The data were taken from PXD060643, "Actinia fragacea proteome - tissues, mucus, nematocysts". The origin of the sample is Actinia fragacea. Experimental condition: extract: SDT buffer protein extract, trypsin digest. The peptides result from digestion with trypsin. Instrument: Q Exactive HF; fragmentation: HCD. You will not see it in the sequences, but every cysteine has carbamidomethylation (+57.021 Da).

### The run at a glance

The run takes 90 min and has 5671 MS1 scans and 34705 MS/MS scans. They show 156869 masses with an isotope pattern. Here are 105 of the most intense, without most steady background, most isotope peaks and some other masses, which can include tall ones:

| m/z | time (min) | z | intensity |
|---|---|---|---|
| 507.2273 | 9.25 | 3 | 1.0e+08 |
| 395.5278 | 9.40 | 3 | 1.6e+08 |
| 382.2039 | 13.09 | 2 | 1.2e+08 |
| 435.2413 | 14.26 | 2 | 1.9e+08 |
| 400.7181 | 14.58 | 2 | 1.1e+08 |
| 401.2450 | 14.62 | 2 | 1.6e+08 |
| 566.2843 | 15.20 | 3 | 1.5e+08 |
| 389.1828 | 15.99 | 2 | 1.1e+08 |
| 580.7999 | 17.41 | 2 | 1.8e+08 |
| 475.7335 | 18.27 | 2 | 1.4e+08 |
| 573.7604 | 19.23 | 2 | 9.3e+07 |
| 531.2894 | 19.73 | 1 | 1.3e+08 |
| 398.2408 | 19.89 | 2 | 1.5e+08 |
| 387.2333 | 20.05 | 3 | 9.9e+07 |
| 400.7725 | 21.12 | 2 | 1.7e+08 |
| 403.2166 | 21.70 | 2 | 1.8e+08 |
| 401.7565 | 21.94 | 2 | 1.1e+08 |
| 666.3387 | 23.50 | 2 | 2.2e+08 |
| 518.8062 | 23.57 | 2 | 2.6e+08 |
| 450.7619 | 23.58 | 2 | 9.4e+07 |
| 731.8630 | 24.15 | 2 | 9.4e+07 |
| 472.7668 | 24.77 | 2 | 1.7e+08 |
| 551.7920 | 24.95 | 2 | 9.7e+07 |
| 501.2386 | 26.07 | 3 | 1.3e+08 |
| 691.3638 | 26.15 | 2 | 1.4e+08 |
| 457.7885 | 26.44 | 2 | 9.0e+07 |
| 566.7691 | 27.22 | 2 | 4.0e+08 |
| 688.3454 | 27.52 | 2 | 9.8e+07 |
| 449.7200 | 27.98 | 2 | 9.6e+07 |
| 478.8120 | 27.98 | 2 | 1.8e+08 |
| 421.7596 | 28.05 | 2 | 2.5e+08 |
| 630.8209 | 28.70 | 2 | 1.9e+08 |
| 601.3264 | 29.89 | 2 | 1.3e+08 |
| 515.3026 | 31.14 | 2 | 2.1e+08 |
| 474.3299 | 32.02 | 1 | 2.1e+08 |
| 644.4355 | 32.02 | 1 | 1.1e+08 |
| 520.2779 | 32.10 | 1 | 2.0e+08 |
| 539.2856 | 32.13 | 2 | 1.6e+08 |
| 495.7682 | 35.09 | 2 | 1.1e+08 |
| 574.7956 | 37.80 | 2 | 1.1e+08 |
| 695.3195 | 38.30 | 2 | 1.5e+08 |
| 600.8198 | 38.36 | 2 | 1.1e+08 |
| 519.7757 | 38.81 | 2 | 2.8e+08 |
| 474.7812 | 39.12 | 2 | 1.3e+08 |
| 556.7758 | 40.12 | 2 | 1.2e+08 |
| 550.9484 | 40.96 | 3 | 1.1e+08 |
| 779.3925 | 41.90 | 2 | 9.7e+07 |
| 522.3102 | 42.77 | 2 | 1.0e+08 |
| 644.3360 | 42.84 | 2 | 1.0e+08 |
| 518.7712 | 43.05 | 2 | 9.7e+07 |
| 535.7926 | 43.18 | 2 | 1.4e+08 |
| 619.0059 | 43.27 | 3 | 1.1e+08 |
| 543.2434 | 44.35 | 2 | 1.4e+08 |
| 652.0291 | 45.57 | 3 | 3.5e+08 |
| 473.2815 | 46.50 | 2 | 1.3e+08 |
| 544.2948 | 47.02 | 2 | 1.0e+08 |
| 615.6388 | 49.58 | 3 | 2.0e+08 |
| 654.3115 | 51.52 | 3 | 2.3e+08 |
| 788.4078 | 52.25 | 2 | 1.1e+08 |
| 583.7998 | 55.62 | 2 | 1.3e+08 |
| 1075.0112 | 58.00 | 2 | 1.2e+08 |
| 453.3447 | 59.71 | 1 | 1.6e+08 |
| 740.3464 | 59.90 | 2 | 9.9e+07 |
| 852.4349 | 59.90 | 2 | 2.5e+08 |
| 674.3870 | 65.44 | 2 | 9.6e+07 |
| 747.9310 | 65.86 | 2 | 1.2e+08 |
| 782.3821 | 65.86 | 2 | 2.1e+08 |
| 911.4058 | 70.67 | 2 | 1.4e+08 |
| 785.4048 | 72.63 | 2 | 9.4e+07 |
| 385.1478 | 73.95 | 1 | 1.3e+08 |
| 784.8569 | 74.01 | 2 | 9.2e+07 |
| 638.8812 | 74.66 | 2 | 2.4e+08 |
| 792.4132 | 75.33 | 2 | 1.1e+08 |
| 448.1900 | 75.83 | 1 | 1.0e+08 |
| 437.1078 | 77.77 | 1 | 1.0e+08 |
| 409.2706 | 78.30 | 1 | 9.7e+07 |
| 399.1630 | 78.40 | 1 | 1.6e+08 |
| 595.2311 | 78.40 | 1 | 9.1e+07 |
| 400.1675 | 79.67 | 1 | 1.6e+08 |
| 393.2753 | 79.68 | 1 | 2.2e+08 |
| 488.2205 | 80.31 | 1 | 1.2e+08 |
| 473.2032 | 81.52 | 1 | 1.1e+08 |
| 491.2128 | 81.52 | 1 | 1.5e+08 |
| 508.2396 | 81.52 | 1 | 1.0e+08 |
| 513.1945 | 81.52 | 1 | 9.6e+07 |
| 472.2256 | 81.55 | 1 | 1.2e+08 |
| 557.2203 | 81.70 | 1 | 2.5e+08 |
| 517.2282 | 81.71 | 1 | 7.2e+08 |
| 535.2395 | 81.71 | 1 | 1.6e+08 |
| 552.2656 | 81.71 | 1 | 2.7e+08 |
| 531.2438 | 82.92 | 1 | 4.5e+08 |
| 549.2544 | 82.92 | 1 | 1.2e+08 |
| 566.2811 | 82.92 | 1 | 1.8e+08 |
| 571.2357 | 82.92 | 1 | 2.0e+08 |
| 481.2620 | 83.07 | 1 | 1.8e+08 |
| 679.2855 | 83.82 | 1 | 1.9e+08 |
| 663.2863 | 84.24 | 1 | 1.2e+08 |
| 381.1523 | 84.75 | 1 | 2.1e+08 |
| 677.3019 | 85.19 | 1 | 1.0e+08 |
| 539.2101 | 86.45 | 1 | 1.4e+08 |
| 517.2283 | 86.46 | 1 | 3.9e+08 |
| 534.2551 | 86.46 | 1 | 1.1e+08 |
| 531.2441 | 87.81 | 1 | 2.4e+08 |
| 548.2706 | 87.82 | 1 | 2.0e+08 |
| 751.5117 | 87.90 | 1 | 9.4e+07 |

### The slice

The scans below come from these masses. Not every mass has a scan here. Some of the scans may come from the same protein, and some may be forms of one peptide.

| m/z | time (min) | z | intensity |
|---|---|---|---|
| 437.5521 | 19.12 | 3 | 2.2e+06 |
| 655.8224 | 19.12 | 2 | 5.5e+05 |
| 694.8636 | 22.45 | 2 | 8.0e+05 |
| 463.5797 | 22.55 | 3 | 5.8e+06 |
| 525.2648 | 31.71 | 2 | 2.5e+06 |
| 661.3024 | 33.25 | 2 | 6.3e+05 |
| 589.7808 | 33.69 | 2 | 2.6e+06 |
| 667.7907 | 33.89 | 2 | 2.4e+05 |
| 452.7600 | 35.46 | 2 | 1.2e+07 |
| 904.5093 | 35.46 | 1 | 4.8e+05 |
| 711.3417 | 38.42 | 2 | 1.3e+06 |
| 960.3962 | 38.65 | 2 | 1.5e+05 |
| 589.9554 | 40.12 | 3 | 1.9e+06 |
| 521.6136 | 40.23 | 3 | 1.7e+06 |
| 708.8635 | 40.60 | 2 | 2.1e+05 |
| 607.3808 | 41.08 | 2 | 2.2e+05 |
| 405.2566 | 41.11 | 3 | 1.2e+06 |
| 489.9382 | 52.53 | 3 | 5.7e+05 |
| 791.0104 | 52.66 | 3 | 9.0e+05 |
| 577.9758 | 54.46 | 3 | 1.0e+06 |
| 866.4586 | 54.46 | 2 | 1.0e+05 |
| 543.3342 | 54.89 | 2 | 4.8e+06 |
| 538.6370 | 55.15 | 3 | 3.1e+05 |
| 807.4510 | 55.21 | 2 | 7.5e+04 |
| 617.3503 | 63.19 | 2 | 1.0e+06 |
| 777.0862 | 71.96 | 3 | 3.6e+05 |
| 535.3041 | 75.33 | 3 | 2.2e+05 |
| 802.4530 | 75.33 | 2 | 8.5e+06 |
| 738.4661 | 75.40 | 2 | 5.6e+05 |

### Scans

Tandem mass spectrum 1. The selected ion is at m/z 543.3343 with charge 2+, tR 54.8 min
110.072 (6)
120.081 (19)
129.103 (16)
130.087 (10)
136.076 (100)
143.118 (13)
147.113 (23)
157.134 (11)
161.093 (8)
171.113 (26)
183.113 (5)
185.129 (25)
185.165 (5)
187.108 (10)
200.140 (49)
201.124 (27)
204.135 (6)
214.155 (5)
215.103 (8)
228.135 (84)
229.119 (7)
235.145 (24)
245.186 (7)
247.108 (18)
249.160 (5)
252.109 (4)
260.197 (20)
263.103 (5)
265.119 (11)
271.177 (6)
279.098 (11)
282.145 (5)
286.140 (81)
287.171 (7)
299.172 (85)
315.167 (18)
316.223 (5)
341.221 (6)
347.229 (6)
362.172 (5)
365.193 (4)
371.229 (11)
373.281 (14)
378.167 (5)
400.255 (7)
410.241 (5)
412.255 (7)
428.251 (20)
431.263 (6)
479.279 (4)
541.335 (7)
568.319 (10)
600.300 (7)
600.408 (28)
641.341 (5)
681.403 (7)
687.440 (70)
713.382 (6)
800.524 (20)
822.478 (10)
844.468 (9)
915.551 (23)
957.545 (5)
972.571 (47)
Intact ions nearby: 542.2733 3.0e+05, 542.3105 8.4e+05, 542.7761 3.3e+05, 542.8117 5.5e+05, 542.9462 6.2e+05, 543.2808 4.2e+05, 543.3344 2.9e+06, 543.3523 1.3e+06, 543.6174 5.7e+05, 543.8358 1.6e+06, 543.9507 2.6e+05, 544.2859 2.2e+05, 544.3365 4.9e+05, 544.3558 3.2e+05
Candidate: LGDLSGGLILK
Confidence: 99%
Next best: none in contention
From: heme oxygenase (biliverdin-producing) (LOC116298139, A0A6P8I4I4, Actinia tenebrosa)
Fragment ions: y1 147.113; y2 260.197; y3 373.281; y6 600.408; y7 687.440; y8 800.524; y9 915.551; y10 972.571; b2 171.113; b3 286.140; b7 600.300; b8 713.382; y1-18 129.103; y1-17 130.087; a2 143.118; int. GGL 228.135; int. LSGG 315.167; int. GGLI 341.221

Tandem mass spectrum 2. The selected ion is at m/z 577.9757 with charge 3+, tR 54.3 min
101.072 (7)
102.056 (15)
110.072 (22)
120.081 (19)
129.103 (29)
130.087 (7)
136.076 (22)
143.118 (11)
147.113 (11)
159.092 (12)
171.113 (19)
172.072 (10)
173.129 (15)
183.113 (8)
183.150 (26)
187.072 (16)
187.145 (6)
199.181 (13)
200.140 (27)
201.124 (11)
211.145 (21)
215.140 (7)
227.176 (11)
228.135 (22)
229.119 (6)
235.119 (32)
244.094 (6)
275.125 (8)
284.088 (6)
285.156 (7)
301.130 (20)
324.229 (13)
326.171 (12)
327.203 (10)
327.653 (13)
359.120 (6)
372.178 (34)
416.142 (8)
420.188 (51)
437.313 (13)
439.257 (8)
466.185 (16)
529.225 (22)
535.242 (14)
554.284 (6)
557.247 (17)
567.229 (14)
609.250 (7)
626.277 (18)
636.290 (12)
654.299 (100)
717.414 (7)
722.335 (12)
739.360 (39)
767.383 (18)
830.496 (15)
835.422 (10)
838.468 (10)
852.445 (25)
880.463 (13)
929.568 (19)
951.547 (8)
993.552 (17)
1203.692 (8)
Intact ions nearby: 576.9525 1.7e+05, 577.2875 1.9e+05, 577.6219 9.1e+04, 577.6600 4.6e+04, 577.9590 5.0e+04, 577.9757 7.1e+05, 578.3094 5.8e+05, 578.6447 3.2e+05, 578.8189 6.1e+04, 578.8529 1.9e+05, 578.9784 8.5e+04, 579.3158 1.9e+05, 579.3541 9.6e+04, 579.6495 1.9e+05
Candidate: IGNEDPILLIPHHYT
Confidence: 99%
Next best: none in contention
From: heme oxygenase (biliverdin-producing) (LOC116298139, A0A6P8I4I4, Actinia tenebrosa)
Fragment ions: y3 420.188; y4 557.247; y5 654.299; y5^2+ 327.653; y6 767.383; y7 880.463; y8 993.552; y10 1203.692; b2 171.113; b3 285.156; b5 529.225; b6 626.277; b7 739.360; b8 852.445; y1-18 102.056; y5-18 636.290; b6-17 609.250; b7-17 722.335; b8-17 835.422; a2 143.118; int. GN 172.072; int. PI-28 183.150; int. IL-28 199.181; int. PI 211.145; int. IL 227.176; int. PH 235.119; int. NE 244.094; int. HH 275.125; int. HY 301.130; int. PIL 324.229; int. DPI 326.171; int. NED 359.120; int. PHH 372.178; int. GNED 416.142; int. PILL 437.313; int. DPIL 439.257; int. PHHY 535.242; imm H 110.072; imm Y 136.076

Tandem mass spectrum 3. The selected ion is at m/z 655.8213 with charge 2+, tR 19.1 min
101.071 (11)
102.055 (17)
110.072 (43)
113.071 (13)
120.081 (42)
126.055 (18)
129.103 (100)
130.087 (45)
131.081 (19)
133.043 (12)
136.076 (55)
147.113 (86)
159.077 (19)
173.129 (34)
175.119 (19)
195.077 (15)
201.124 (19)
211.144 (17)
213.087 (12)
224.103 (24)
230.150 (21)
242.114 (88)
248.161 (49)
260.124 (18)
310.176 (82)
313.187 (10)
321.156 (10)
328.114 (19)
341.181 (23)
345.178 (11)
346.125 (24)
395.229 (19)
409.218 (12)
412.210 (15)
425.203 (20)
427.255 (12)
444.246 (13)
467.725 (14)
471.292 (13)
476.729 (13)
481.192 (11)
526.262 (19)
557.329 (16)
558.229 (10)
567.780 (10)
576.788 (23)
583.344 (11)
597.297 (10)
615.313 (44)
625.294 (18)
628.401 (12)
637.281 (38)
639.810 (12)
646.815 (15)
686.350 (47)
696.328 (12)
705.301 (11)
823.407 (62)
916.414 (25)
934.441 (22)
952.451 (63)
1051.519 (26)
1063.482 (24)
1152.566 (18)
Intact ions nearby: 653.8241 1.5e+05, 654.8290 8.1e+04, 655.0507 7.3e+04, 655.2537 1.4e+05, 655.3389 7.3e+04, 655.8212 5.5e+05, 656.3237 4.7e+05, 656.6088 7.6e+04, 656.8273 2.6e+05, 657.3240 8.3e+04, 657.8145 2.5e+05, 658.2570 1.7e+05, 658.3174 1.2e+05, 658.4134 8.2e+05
Candidate: GTTVEHAGYFTK
Confidence: 99%
Next best: none in contention
From: Uncharacterized protein LOC116298266 (LOC116298266, A0A6P8I4W3, Actinia tenebrosa)
Fragment ions: y1 147.113; y2 248.161; y3 395.229; y5 615.313; y6 686.350; y7 823.407; y7^2+ 412.210; y8 952.451; y8^2+ 476.729; y9 1051.519; y9^2+ 526.262; y10 1152.566; y10^2+ 576.788; b2 159.077; b3 260.124; b6 625.294; b7 696.328; b9 916.414; b10 1063.482; y1-18 129.103; y1-17 130.087; y2-18 230.150; y5-18 597.297; y8-18 934.441; y8-18^2+ 467.725; y10-18^2+ 567.780; b3-18 242.114; b4-18 341.181; a2 131.081; precursor-18^2+ 646.815; int. TV-28 173.129; int. TV 201.124; imm E 102.055; imm H 110.072; imm F 120.081; imm Y 136.076

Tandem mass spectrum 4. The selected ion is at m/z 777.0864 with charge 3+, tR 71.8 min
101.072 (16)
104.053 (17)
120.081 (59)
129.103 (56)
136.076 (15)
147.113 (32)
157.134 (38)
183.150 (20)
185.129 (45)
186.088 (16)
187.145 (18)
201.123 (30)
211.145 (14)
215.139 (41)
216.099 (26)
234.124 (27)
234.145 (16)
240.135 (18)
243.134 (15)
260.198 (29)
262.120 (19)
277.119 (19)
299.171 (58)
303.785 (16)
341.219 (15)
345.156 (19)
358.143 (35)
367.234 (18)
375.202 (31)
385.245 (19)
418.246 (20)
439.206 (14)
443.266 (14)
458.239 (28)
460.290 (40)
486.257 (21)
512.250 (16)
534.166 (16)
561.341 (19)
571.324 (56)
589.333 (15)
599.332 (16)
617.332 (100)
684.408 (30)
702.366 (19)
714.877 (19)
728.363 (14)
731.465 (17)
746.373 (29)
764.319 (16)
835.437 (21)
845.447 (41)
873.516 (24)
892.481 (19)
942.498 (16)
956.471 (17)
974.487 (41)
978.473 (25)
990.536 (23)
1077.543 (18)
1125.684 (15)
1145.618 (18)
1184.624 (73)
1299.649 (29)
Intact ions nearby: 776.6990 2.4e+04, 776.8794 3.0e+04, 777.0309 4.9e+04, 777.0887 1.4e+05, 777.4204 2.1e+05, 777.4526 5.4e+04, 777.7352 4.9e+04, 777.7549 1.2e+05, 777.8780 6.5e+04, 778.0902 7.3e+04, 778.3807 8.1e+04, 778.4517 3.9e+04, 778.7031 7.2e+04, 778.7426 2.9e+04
Candidate: LANFTILEKDPLEVEPMEIK
Confidence: 99%
Next best: none in contention
From: Uncharacterized protein LOC116298266 (LOC116298266, A0A6P8I4W3, Actinia tenebrosa)
Fragment ions: y1 147.113; y2 260.198; y5 617.332; y6 746.373; y7 845.447; y8 974.487; y10 1184.624; y11 1299.649; y14^2+ 835.437; y16^2+ 942.498; b2 185.129; b3 299.171; b10 1145.618; y1-18 129.103; y6-18 728.363; y8-18 956.471; a2 157.134; int. PL-28 183.150; int. AN 186.088; int. TI-28 187.145; int. PL 211.145; int. TI 215.139; int. NF-28 234.124; int. LE 243.134; int. NF 262.120; int. EPM 358.143; int. LEKD 486.257; imm M 104.053; imm F 120.081

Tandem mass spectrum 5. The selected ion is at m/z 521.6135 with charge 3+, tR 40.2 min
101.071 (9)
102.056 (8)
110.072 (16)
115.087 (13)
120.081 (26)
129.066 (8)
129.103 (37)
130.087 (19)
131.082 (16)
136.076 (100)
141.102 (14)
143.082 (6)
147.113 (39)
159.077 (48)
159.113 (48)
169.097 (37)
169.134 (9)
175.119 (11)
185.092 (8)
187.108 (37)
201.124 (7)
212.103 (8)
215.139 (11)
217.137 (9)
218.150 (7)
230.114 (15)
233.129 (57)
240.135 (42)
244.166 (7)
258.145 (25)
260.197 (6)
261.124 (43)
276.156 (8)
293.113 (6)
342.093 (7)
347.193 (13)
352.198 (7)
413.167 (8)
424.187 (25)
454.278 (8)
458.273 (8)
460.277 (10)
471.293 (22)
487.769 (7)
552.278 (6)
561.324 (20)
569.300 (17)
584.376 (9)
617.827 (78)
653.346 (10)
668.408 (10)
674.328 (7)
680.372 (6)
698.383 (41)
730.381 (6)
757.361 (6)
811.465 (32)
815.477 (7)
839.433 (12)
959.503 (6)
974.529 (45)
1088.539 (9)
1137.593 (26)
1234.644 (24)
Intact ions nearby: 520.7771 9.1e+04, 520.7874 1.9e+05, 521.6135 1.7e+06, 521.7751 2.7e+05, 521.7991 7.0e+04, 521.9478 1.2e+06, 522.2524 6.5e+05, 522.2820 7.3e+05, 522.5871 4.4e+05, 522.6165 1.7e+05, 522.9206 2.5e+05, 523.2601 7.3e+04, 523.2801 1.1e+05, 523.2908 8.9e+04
Candidate: VSAAPYYLHTLAEK
Confidence: 99%
Next best: none in contention
From: Uncharacterized protein LOC116298266 (LOC116298266, A0A6P8I4W3, Actinia tenebrosa)
Fragment ions: y1 147.113; y2 276.156; y3 347.193; y4 460.277; y5 561.324; y6 698.383; y7 811.465; y8 974.529; y8^2+ 487.769; y9 1137.593; y9^2+ 569.300; y10 1234.644; y10^2+ 617.827; y11^2+ 653.346; b2 187.108; b3 258.145; b10^2+ 552.278; y1-18 129.103; y1-17 130.087; y6-18 680.372; b2-18 169.097; b3-18 240.135; a2 159.113; int. AA-28 115.087; int. SA-28 131.082; int. AA 143.082; int. SA 159.077; int. SAA-18 212.103; int. TL 215.139; int. SAA 230.114; int. PY-28 233.129; int. PY 261.124; int. LHT 352.198; int. PYY 424.187; int. PYYLH 674.328; imm E 102.056; imm H 110.072; imm Y 136.076

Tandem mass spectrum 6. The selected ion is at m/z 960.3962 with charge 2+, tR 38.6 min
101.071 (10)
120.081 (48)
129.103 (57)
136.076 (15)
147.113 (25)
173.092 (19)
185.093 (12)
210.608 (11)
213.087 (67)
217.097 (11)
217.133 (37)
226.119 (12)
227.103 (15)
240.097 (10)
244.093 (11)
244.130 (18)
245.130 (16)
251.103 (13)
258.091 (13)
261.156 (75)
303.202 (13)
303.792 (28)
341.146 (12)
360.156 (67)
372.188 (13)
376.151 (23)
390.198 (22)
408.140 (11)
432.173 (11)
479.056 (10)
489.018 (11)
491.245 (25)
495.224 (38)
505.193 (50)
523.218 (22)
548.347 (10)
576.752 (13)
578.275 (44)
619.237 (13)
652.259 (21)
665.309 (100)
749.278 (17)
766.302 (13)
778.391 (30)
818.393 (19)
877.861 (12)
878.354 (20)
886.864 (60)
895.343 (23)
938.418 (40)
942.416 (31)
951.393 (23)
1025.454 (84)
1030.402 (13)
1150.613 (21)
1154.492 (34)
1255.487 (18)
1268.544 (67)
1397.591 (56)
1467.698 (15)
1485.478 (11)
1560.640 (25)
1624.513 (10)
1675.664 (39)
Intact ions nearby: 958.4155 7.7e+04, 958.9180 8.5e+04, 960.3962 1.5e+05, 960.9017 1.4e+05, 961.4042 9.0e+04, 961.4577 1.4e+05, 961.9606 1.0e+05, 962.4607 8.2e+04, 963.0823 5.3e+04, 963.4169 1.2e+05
Candidate: FPDYENESCISSTENK
Confidence: 90%
Next best: none in contention
From: Uncharacterized protein LOC116301887 (LOC116301887, A0A6P8IJK5, Actinia tenebrosa)
Fragment ions: y1 147.113; y2 261.156; y3 390.198; y4 491.245; y5 578.275; y6 665.309; y7 778.391; y8 938.418; y9 1025.454; y10 1154.492; y11 1268.544; y12 1397.591; y13 1560.640; y14 1675.664; y15^2+ 886.864; b2 245.130; b3 360.156; b4 523.218; b5 652.259; b6 766.302; b7 895.343; b10 1255.487; y1-18 129.103; y2-17 244.130; y3-18 372.188; y15-18^2+ 877.861; y15-17^2+ 878.354; b6-17 749.278; a2 217.133; a4 495.224; precursor-18^2+ 951.393; int. PD-28 185.093; int. PD 213.087; int. EN 244.093; int. PDY 376.151; int. DYE 408.140; int. STEN 432.173; int. PDYE 505.193; int. PDYEN 619.237; imm F 120.081; imm Y 136.076

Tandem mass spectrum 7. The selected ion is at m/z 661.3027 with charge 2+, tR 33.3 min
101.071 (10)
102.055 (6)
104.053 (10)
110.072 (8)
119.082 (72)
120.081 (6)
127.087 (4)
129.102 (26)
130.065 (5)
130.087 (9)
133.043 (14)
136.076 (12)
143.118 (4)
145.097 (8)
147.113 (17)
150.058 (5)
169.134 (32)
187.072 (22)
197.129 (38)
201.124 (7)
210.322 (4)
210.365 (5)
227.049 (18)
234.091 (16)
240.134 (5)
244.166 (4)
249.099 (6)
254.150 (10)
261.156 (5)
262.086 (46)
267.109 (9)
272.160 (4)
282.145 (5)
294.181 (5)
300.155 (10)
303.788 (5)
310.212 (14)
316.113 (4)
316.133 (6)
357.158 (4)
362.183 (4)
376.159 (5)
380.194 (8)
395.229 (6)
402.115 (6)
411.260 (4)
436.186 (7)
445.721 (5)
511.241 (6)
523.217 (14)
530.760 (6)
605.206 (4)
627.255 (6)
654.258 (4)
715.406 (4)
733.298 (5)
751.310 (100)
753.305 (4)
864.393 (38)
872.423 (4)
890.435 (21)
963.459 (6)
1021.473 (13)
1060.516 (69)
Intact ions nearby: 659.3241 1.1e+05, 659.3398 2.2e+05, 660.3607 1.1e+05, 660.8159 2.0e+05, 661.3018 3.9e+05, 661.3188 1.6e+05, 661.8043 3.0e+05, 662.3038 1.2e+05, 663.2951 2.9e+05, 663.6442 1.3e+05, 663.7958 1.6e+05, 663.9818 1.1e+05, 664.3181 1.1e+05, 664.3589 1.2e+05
Candidate: TCPVLPMSCEK
Confidence: 99%
Next best: none in contention
From: Uncharacterized protein LOC116296511 (LOC116296511, A0A6P8HYL2, Actinia tenebrosa)
Fragment ions: y1 147.113; y3 436.186; y4 523.217; y5 654.258; y6 751.310; y6^2+ 376.159; y7 864.393; y8 963.459; y9 1060.516; y9^2+ 530.760; b2 262.086; y1-18 129.102; y1-17 130.087; y6-18 733.298; a2 234.091; int. PV-28 169.134; int. PV 197.129; int. PVL 310.212; int. PMS 316.133; int. CPV 357.158; int. PMSCE 605.206; imm E 102.055; imm M 104.053; imm C(cam) 133.043

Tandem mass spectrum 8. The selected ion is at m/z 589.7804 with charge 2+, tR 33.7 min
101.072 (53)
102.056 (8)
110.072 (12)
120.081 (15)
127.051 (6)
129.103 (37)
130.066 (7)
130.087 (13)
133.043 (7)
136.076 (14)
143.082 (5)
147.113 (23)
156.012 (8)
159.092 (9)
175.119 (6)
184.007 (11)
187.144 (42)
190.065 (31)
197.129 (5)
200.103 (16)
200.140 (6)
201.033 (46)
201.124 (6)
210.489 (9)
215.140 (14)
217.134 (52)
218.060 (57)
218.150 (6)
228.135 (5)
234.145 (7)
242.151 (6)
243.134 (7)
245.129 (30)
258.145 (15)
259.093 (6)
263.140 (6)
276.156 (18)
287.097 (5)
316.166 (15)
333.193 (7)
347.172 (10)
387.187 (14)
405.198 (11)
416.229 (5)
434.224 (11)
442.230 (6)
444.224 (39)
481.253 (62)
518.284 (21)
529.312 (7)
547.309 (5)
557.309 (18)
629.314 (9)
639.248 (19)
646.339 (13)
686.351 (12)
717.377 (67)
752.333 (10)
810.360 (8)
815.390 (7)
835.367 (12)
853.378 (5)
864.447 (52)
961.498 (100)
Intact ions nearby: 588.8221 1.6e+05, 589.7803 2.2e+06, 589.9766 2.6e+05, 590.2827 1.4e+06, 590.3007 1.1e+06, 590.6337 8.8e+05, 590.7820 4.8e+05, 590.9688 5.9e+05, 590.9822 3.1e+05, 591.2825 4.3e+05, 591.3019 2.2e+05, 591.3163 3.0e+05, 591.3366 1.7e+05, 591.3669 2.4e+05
Candidate: GCPFAQIEEK
Confidence: 99%
Next best: none in contention
From: heme oxygenase (biliverdin-producing) (LOC116298139, A0A6P8I4I4, Actinia tenebrosa)
Fragment ions: y1 147.113; y2 276.156; y3 405.198; y4 518.284; y5 646.339; y6 717.377; y7 864.447; y8 961.498; y8^2+ 481.253; b2 218.060; y1-18 129.103; y1-17 130.087; y2-18 258.145; y3-18 387.187; y5-17 629.314; a2 190.065; int. AQ 200.103; int. IE-28 215.140; int. PF-28 217.134; int. QI 242.151; int. IE 243.134; int. PF 245.129; int. EE 259.093; int. PFA 316.166; int. FAQ 347.172; int. AQIE 442.230; int. PFAQ 444.224; int. PFAQI 557.309; int. PFAQIE 686.351; imm Q 101.072; imm E 102.056; imm F 120.081; imm C(cam) 133.043

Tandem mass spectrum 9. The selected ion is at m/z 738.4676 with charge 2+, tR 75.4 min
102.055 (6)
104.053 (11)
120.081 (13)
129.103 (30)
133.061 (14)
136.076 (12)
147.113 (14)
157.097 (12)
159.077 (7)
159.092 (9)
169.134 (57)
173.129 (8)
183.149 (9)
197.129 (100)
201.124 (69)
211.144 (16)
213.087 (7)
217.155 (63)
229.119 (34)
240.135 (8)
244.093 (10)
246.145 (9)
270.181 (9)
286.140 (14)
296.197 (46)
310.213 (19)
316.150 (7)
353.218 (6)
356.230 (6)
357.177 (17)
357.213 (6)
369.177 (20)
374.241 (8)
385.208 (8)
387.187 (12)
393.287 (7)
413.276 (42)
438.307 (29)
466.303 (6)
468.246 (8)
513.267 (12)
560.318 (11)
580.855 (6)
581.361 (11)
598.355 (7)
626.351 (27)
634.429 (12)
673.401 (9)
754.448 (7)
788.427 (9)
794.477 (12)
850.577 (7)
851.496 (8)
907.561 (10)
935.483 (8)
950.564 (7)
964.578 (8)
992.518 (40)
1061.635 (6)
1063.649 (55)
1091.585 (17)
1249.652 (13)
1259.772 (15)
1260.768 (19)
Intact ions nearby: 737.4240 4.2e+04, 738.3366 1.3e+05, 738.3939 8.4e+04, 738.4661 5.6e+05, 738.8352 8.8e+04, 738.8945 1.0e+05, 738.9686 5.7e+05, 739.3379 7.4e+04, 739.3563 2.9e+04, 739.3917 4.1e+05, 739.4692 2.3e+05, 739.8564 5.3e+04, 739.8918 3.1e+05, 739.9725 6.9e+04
Candidate: GVIDQLKPLVPVVV
Confidence: 99%
Next best: none in contention
From: Uncharacterized protein LOC116298266 (LOC116298266, A0A6P8I4W3, Actinia tenebrosa)
Fragment ions: y2 217.155; y4 413.276; y8 850.577; b2 157.097; b3 270.181; b4 385.208; b5 513.267; b6 626.351; b7 754.448; b8 851.496; b9 964.578; b10 1063.649; b11^2+ 580.855; b12 1259.772; a2 129.103; a4 357.213; a6 598.355; int. VPV 296.197; int. PLV 310.213; int. IDQ 357.177; int. KPLV 438.307; b12 isotope 1260.768

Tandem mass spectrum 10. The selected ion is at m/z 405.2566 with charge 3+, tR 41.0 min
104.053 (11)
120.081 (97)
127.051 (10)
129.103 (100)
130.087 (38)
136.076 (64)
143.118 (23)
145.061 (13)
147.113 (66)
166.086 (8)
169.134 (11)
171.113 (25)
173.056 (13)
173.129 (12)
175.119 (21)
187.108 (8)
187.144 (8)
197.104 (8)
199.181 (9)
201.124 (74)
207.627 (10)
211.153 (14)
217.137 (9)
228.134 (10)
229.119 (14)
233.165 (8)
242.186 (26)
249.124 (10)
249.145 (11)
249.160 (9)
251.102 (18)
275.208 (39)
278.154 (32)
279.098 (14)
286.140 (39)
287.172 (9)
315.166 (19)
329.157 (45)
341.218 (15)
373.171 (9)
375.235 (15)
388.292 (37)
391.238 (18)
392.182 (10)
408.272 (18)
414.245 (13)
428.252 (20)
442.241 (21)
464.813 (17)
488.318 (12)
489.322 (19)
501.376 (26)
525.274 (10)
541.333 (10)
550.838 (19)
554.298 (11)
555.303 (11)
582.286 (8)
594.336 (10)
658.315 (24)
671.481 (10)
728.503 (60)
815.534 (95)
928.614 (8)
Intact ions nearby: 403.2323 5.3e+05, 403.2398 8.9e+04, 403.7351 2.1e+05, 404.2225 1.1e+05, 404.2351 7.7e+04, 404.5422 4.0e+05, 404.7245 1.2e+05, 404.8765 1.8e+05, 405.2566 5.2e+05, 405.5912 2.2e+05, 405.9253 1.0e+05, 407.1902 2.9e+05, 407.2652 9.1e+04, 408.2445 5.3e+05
Relative to scan 1, this peptide measures about 128.09 Da heavier. Recurring here: that scan's b2, b3 and y1. Moved by the same mass: that scan's y2 to 388.292 (y3 here), y3 to 501.376 (y4 here), y6 to 728.503 (y7 here), y7 to 815.534 (y8 here), y8 to 928.614 (y9 here).
Candidate: LGDLSGGLILKK
Confidence: 99%
Next best: none in contention
From: heme oxygenase (biliverdin-producing) (LOC116298139, A0A6P8I4I4, Actinia tenebrosa)
Fragment ions: y1 147.113; y2 275.208; y3 388.292; y4 501.376; y6 671.481; y7 728.503; y8 815.534; y8^2+ 408.272; y9 928.614; y9^2+ 464.813; y11^2+ 550.838; b2 171.113; b3 286.140; y1-18 129.103; y1-17 130.087; b7-18 582.286; a2 143.118; int. GGL 228.134; int. LSGG 315.166; int. GGLI 341.218; int. GDLS 373.171

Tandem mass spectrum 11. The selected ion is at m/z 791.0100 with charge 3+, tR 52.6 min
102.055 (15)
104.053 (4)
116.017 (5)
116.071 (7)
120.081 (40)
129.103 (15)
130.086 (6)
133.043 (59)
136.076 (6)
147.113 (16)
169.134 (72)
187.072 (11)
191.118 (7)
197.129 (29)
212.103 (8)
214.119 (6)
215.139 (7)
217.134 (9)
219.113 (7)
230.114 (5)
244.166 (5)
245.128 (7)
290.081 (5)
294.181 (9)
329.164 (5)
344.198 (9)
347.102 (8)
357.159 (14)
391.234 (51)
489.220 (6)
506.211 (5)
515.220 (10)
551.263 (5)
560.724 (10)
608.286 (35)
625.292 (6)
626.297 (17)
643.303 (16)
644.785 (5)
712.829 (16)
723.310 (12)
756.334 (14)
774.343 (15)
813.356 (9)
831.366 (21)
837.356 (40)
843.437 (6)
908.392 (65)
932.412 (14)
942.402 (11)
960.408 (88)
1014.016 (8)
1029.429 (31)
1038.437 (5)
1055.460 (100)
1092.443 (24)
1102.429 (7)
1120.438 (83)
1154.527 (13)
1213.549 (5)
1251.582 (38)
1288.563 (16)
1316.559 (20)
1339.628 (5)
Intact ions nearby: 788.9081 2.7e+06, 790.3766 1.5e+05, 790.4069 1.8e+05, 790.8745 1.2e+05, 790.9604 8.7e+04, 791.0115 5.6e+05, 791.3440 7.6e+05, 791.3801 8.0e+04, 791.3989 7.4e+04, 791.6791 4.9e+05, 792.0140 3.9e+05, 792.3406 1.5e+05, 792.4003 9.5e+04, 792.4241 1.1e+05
Candidate: ELREDMGECPVFANDGCPFK
Confidence: 99%
Next best: none in contention
From: heme oxygenase (biliverdin-producing) (LOC116298139, A0A6P8I4I4, Actinia tenebrosa)
Fragment ions: y1 147.113; y2 294.181; y3 391.234; y4 551.263; y5 608.286; y6 723.310; y7 837.356; y8 908.392; y9 1055.460; y10 1154.527; y11 1251.582; y11^2+ 626.297; b5 643.303; b6 774.343; b7 831.366; b8 960.408; b9 1120.438; b9^2+ 560.724; b11 1316.559; y1-18 129.103; y1-17 130.086; y9-17 1038.437; b3-18^2+ 191.118; b5-18 625.292; b6-18 756.334; b7-18 813.356; b8-18 942.402; b9-18 1102.429; a1 102.055; a2 215.139; a8 932.412; a9 1092.443; a11 1288.563; int. PV-28 169.134; int. GE 187.072; int. PV 197.129; int. PF-28 217.134; int. FA 219.113; int. PF 245.128; int. EC 290.081; int. PVF 344.198; int. GEC 347.102; int. CPV 357.159; imm M 104.053; imm F 120.081; imm C(cam) 133.043

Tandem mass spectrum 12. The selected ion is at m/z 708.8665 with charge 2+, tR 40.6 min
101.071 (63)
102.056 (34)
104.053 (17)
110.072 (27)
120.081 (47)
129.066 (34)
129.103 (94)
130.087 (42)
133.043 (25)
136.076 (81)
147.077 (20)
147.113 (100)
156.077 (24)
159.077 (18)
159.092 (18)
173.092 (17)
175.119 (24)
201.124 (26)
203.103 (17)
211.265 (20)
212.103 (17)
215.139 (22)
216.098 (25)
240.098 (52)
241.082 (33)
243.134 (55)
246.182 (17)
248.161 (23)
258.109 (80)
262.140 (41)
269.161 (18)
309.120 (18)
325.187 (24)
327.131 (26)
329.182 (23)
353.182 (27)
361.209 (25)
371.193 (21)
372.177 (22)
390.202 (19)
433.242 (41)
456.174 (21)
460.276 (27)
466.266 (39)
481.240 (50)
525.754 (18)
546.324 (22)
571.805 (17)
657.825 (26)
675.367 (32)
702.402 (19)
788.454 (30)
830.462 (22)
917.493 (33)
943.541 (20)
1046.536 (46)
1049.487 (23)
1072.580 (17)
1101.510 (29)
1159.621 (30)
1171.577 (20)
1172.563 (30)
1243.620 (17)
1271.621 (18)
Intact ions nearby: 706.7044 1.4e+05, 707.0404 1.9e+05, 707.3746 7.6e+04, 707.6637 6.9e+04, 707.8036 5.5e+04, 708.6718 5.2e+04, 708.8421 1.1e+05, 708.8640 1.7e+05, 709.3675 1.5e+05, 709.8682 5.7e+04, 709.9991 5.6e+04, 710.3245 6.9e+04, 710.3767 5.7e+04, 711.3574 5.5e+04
Candidate: EQIEELELSQAK
Confidence: 99%
Next best: none in contention
From: Protein Hook homolog 3 (LOC116307080, A0A6P8J0T6, Actinia tenebrosa)
Fragment ions: y1 147.113; y4 433.242; y5 546.324; y6 675.367; y7 788.454; y8 917.493; y9 1046.536; y10 1159.621; b2 258.109; b3 371.193; y1-18 129.103; y1-17 130.087; y2-17 201.124; y3-17 329.182; y10-17^2+ 571.805; b2-18 240.098; b2-17 241.082; b3-18 353.182; a1 102.056; int. IEE 372.177; imm Q 101.071

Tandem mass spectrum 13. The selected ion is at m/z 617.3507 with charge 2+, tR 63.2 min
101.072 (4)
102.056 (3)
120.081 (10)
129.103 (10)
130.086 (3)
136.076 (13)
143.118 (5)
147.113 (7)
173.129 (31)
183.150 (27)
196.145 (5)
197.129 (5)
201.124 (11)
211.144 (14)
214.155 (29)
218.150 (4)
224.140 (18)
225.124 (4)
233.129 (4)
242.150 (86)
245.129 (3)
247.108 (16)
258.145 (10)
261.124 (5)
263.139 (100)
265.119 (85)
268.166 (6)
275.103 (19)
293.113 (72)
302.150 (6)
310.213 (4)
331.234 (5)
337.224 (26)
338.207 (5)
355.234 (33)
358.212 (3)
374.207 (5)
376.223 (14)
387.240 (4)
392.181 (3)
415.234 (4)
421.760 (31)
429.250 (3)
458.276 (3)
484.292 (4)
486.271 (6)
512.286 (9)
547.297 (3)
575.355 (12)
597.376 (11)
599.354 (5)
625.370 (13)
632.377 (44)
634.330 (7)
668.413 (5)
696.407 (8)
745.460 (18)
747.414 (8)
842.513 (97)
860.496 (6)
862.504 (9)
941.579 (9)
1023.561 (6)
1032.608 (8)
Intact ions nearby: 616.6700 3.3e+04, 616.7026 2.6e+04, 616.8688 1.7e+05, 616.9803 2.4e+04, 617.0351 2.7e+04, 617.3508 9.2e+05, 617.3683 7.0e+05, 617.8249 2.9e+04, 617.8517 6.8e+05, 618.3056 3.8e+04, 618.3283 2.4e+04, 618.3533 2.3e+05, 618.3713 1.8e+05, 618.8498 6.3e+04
Candidate: IPYLISPAFGR
Confidence: 90%
Next best: none in contention
From: Metalloendopeptidase (LOC116308605, A0A6P8J4F4, Actinia tenebrosa)
Fragment ions: y5 547.297; y6 634.330; y7 747.414; y8 860.496; y9 1023.561; y9^2+ 512.286; b2 211.144; b3 374.207; a2 183.150; imm F 120.081; imm Y 136.076

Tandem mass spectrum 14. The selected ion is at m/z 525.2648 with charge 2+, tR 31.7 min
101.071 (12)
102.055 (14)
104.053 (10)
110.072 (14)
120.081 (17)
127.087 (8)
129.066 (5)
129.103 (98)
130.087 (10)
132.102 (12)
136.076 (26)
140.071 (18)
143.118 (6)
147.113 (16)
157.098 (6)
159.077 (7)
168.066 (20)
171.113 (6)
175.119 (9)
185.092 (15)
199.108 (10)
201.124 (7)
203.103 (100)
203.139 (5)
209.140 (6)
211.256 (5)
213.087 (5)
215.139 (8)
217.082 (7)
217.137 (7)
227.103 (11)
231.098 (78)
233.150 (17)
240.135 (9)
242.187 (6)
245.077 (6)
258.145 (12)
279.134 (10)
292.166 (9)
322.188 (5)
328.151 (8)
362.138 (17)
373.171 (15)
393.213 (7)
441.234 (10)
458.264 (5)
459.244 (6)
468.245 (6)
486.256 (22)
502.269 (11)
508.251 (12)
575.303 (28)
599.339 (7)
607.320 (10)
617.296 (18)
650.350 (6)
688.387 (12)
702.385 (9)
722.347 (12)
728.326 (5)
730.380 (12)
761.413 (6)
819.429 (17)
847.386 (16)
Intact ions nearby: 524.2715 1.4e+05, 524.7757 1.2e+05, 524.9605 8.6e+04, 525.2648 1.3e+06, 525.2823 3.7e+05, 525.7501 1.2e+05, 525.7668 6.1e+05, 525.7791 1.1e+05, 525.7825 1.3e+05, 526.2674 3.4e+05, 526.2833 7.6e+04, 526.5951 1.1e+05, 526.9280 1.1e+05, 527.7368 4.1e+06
Candidate: TEMIKEDLA
Confidence: 98%
Next best: none in contention
From: heme oxygenase (biliverdin-producing) (LOC116298139, A0A6P8I4I4, Actinia tenebrosa)
Fragment ions: y2 203.139; y5 575.303; y6 688.387; y7 819.429; b2 231.098; b3 362.138; b7 847.386; b2-18 213.087; a2 203.103; int. KED 373.171; int. IKED 486.256; int. EMIK 502.269; imm E 102.055; imm M 104.053

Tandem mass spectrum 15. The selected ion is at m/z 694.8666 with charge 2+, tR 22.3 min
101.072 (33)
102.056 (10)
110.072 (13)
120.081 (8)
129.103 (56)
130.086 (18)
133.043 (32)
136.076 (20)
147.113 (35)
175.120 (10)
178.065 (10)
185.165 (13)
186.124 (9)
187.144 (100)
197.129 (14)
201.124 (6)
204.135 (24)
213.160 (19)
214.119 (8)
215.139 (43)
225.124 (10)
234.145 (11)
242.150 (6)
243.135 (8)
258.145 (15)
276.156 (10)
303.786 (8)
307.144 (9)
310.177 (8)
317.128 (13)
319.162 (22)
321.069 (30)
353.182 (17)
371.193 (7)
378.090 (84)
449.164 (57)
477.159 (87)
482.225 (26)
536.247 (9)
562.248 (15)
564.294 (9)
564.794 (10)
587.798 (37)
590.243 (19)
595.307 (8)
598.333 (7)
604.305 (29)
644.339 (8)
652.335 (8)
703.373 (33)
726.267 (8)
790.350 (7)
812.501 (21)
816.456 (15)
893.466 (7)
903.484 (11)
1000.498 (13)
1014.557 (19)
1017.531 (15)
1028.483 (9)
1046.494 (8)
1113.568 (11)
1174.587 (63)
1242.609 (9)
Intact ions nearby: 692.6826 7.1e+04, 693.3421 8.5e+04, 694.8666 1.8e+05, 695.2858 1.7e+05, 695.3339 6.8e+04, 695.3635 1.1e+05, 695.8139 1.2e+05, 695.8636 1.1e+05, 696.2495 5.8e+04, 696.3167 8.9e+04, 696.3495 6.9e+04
Candidate: TICSDGRPLIEK
Confidence: 99%
Next best: none in contention
From: heme oxygenase (biliverdin-producing) (LOC116298139, A0A6P8I4I4, Actinia tenebrosa)
Fragment ions: y1 147.113; y2 276.156; y7 812.501; y9 1014.557; y10 1174.587; y10^2+ 587.798; y11^2+ 644.339; b2 215.139; b7 790.350; b9 1000.498; b10 1113.568; b11 1242.609; y1-18 129.103; y1-17 130.086; y2-18 258.145; b2-18 197.129; a2 187.144; imm E 102.056; imm C(cam) 133.043

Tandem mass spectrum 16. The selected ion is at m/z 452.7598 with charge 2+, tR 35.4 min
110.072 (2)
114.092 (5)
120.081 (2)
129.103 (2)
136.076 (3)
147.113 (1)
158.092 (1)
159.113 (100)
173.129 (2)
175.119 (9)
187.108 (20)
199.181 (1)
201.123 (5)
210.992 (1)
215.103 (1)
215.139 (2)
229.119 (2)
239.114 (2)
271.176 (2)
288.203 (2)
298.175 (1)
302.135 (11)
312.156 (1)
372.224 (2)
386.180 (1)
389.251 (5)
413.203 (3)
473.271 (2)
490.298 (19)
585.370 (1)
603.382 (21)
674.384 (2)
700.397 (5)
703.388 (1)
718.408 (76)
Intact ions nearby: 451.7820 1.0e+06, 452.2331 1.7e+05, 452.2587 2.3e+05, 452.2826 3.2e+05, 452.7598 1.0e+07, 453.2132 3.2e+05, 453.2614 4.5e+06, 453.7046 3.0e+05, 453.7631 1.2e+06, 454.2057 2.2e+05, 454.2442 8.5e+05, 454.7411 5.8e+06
Candidate: SVDLTTLR
Confidence: 99%
Next best: none in contention
From: heme oxygenase (biliverdin-producing) (LOC116298139, A0A6P8I4I4, Actinia tenebrosa)
Fragment ions: y1 175.119; y2 288.203; y3 389.251; y4 490.298; y5 603.382; y6 718.408; b2 187.108; b3 302.135; y1-17 158.092; y2-17 271.176; y3-17 372.224; y4-17 473.271; y5-18 585.370; y6-18 700.397; a2 159.113; int. DL-28 201.123; int. VD 215.103; int. LT 215.139; int. DL 229.119

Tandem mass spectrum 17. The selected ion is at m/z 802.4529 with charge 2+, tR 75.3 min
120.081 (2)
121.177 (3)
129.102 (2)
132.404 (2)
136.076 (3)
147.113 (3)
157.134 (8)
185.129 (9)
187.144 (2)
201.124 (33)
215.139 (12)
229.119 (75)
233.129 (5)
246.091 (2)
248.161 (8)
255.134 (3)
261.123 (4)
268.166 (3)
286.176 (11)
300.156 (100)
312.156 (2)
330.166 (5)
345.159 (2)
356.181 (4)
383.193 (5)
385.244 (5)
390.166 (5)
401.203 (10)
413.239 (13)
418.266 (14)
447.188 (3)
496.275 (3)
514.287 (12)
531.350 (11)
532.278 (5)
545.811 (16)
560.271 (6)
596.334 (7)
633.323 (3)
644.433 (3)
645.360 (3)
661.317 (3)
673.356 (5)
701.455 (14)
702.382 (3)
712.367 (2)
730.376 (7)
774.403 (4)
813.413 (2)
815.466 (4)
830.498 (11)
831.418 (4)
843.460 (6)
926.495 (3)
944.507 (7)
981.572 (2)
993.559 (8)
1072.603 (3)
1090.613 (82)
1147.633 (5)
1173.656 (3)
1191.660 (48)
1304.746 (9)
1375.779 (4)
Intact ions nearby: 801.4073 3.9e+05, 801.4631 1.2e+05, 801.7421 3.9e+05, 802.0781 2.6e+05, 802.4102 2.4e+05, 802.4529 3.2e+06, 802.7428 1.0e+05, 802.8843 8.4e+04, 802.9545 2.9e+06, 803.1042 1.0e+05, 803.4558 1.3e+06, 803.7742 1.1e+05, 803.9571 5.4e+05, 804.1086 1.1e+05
Candidate: DLAITPYEGLLGITK
Confidence: 99%
Next best: none in contention
From: Uncharacterized protein LOC116298266 (LOC116298266, A0A6P8I4W3, Actinia tenebrosa)
Fragment ions: y1 147.113; y2 248.161; y4 418.266; y5 531.350; y6 644.433; y7 701.455; y8 830.498; y9 993.559; y10 1090.613; y10^2+ 545.811; y11 1191.660; y11^2+ 596.334; y12 1304.746; y13 1375.779; b2 229.119; b3 300.156; b4 413.239; b5 514.287; b7 774.403; y1-18 129.102; y10-18 1072.603; y11-18 1173.656; b5-18 496.275; a2 201.124; a4 385.244; int. LA-28 157.134; int. LA 185.129; int. IT-28 187.144; int. IT 215.139; int. PY-28 233.129; int. PY 261.123; int. AIT-18 268.166; int. AIT 286.176; int. PYE 390.166; int. PYEG 447.188; int. PYEGL 560.271; int. PYEGLL 673.356; imm Y 136.076

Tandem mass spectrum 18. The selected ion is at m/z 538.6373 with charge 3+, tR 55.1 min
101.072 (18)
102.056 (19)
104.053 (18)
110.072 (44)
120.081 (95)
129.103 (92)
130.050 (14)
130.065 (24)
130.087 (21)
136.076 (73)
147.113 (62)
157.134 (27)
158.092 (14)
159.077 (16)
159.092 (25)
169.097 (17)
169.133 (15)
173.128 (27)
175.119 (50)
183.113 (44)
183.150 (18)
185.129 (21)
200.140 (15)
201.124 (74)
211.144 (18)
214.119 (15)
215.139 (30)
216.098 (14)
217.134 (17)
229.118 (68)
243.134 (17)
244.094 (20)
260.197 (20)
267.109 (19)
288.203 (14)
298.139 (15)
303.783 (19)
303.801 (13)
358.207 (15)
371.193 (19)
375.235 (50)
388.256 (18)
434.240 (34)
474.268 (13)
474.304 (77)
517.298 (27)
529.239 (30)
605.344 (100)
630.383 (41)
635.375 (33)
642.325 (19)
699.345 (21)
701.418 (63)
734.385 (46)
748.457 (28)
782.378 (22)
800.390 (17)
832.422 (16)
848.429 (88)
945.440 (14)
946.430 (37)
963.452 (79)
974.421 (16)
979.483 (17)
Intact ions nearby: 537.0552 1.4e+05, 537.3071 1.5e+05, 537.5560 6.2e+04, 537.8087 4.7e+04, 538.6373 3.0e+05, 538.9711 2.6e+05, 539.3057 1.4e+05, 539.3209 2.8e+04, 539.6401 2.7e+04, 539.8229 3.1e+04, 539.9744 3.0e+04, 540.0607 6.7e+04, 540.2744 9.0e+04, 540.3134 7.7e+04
Candidate: HEVYLGTIALEQLK
Confidence: 99%
Next best: none in contention
From: Uncharacterized protein LOC116298266 (LOC116298266, A0A6P8I4W3, Actinia tenebrosa)
Fragment ions: y1 147.113; y2 260.197; y3 388.256; y4 517.298; y5 630.383; y6 701.418; b2 267.109; b4 529.239; b5 642.325; b6 699.345; b7 800.390; y1-18 129.103; y1-17 130.087; b7-18 782.378; int. LEQ 371.193; imm Q 101.072; imm E 102.056; imm H 110.072; imm Y 136.076

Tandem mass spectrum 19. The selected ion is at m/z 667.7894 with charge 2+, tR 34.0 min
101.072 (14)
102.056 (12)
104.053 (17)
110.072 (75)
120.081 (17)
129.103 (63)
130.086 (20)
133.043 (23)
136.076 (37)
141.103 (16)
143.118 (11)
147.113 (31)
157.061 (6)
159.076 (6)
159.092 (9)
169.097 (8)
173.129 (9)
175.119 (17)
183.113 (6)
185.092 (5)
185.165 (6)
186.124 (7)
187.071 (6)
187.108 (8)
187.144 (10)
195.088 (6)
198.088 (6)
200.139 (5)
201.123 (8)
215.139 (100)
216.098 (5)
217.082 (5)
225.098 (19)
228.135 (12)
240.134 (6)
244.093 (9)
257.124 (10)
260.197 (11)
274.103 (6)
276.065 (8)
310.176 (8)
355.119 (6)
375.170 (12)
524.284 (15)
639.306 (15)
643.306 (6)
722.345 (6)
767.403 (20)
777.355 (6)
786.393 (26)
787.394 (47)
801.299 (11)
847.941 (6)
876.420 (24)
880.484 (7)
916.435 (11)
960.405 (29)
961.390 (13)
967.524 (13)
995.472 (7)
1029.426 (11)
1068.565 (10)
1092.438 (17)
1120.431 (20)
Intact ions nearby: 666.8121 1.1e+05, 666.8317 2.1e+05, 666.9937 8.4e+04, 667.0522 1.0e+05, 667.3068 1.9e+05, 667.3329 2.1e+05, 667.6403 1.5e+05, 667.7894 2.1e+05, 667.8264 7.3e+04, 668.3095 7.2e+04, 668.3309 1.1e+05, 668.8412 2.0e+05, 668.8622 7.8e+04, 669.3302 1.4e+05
Candidate: ELREDMGECPV
Confidence: 45%
Next best: none in contention
From: heme oxygenase (biliverdin-producing) (LOC116298139, A0A6P8I4I4, Actinia tenebrosa), if the peptide is right
Fragment ions: y2 215.139; y3 375.170; y9 1092.438; b5 643.306; b8 960.405; b9 1120.431; a1 102.056; imm M 104.053; imm C(cam) 133.043

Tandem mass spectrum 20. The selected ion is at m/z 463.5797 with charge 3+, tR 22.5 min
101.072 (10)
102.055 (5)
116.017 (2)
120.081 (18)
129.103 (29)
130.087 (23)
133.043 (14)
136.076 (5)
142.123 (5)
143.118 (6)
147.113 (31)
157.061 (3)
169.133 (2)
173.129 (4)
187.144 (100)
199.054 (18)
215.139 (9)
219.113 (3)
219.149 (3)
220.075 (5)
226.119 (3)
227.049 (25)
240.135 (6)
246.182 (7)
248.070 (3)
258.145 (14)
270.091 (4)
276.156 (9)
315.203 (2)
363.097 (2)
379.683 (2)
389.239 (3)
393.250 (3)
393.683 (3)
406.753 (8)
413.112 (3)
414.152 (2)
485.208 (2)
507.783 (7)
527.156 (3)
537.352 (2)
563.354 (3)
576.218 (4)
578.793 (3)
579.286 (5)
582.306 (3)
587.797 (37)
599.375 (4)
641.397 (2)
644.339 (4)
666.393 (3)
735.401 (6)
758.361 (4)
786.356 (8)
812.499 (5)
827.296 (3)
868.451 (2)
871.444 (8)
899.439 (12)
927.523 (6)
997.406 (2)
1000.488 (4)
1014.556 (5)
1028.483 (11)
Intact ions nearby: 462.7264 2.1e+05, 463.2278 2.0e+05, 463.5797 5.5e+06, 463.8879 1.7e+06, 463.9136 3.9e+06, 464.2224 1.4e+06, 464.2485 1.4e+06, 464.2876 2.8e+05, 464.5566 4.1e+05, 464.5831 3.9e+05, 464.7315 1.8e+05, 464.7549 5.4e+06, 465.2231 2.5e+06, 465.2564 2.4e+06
Same neutral mass as scan 15, at another charge and at about the same time. Recurring here: scan 15's b2, b9, y1, y2, y7, y9, y10^2+ and y11^2+.
Candidate: TICSDGRPLIEK
Confidence: 99%
Next best: none in contention
From: heme oxygenase (biliverdin-producing) (LOC116298139, A0A6P8I4I4, Actinia tenebrosa)
Fragment ions: y1 147.113; y2 276.156; y3 389.239; y5 599.375; y7 812.499; y7^2+ 406.753; y8 927.523; y9 1014.556; y9^2+ 507.783; y10^2+ 587.797; y11^2+ 644.339; b2 215.139; b9 1000.488; y1-18 129.103; y1-17 130.087; y2-18 258.145; y10-18^2+ 578.793; y10-17^2+ 579.286; a2 187.144; int. CS-28 220.075; int. CS 248.070; int. CSD 363.097; imm E 102.055; imm C(cam) 133.043

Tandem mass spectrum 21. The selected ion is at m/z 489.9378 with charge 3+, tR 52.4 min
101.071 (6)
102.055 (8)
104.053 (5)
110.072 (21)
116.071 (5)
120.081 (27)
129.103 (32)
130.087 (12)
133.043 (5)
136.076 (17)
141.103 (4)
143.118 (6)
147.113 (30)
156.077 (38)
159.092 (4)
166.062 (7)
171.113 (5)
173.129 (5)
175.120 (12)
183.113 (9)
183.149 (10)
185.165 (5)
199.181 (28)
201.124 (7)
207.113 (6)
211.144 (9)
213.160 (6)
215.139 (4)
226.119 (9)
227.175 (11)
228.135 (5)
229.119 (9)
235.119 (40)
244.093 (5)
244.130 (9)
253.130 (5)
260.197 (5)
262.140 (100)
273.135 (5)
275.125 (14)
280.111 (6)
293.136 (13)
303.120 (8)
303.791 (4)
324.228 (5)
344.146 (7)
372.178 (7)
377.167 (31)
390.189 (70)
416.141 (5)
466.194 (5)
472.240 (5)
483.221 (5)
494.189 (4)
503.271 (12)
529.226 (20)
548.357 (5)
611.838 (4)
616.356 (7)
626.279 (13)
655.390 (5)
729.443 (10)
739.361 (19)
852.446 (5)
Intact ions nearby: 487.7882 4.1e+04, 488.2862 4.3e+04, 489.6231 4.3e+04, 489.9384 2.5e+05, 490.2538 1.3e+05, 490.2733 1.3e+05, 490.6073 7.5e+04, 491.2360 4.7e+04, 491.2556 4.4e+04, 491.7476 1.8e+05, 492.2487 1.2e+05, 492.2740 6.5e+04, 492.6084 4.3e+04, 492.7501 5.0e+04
Against scan 2, this peptide measures about 264.11 Da lighter. Shared peaks include that scan's b2, b5, b6, b7 and b8. Shifted by that mass: scan 2's y3 to 156.077 (y1 here), y4 to 293.136 (y2 here), y5 to 390.189 (y3 here), y6 to 503.271 (y4 here), y7 to 616.356 (y5 here).
Candidate: IGNEDPILLIPHH
Confidence: 99%
Next best: none in contention
From: heme oxygenase (biliverdin-producing) (LOC116298139, A0A6P8I4I4, Actinia tenebrosa)
Fragment ions: y1 156.077; y2 293.136; y3 390.189; y4 503.271; y5 616.356; y6 729.443; b2 171.113; b5 529.226; b6 626.279; b7 739.361; b8 852.446; y2-18 275.125; y3-18 372.178; a2 143.118; int. PIL 324.228; int. GNED 416.141; imm E 102.055; imm H 110.072

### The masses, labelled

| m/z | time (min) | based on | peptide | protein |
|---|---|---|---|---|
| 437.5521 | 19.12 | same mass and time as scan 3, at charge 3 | GTTVEHAGYFTK | Uncharacterized protein LOC116298266 (A0A6P8I4W3) |
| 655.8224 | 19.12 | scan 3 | GTTVEHAGYFTK | Uncharacterized protein LOC116298266 (A0A6P8I4W3) |
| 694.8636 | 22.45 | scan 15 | TICSDGRPLIEK | heme oxygenase (biliverdin-producing) (A0A6P8I4I4) |
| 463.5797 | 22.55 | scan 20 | TICSDGRPLIEK | heme oxygenase (biliverdin-producing) (A0A6P8I4I4) |
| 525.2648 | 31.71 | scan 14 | TEMIKEDLA | heme oxygenase (biliverdin-producing) (A0A6P8I4I4) |
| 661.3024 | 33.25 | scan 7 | TCPVLPMSCEK | Uncharacterized protein LOC116296511 (A0A6P8HYL2) |
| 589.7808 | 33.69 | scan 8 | GCPFAQIEEK | heme oxygenase (biliverdin-producing) (A0A6P8I4I4) |
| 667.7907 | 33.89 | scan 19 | ELREDMGECPV (only a guess) | heme oxygenase (biliverdin-producing) (A0A6P8I4I4), if the peptide is right |
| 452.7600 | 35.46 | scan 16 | SVDLTTLR | heme oxygenase (biliverdin-producing) (A0A6P8I4I4) |
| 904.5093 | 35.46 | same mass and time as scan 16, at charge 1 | SVDLTTLR | heme oxygenase (biliverdin-producing) (A0A6P8I4I4) |
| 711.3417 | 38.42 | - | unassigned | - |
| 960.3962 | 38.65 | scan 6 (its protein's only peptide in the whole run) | FPDYENESCISSTENK | Uncharacterized protein LOC116301887 (A0A6P8IJK5) (rests on one peptide) |
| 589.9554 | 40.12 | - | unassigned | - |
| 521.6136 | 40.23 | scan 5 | VSAAPYYLHTLAEK | Uncharacterized protein LOC116298266 (A0A6P8I4W3) |
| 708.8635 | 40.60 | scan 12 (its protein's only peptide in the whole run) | EQIEELELSQAK | Protein Hook homolog 3 (A0A6P8J0T6) (rests on one peptide) |
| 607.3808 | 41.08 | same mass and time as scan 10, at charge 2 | LGDLSGGLILKK | heme oxygenase (biliverdin-producing) (A0A6P8I4I4) |
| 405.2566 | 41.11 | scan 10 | LGDLSGGLILKK | heme oxygenase (biliverdin-producing) (A0A6P8I4I4) |
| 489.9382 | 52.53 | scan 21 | IGNEDPILLIPHH | heme oxygenase (biliverdin-producing) (A0A6P8I4I4) |
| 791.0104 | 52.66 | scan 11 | ELREDMGECPVFANDGCPFK | heme oxygenase (biliverdin-producing) (A0A6P8I4I4) |
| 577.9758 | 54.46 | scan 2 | IGNEDPILLIPHHYT | heme oxygenase (biliverdin-producing) (A0A6P8I4I4) |
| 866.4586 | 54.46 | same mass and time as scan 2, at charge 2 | IGNEDPILLIPHHYT | heme oxygenase (biliverdin-producing) (A0A6P8I4I4) |
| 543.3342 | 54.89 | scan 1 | LGDLSGGLILK | heme oxygenase (biliverdin-producing) (A0A6P8I4I4) |
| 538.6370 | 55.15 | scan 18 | HEVYLGTIALEQLK | Uncharacterized protein LOC116298266 (A0A6P8I4W3) |
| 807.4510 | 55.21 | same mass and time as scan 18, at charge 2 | HEVYLGTIALEQLK | Uncharacterized protein LOC116298266 (A0A6P8I4W3) |
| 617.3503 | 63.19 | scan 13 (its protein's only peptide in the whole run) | IPYLISPAFGR | Metalloendopeptidase (A0A6P8J4F4) (rests on one peptide) |
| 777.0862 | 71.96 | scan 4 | LANFTILEKDPLEVEPMEIK | Uncharacterized protein LOC116298266 (A0A6P8I4W3) |
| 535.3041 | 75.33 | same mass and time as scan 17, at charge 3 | DLAITPYEGLLGITK | Uncharacterized protein LOC116298266 (A0A6P8I4W3) |
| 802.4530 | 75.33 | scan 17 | DLAITPYEGLLGITK | Uncharacterized protein LOC116298266 (A0A6P8I4W3) |
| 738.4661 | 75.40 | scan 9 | GVIDQLKPLVPVVV | Uncharacterized protein LOC116298266 (A0A6P8I4W3) |

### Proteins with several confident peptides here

- Scans 1, 2, 8, 10, 11, 14, 15, 16, 20 and 21: 9 peptides of heme oxygenase (biliverdin-producing) (LOC116298139, A0A6P8I4I4, Actinia tenebrosa). These scans cover residues 88-95, 104-113, 174-205, 312-320, 347-361 and 364-375 of its 530 residues. Scan 19 may belong here too.
- Scans 3, 4, 5, 9, 17 and 18: 6 peptides of Uncharacterized protein LOC116298266 (LOC116298266, A0A6P8I4W3, Actinia tenebrosa). These scans cover residues 140-153, 159-172, 387-398, 411-424, 487-501 and 521-540 of its 558 residues.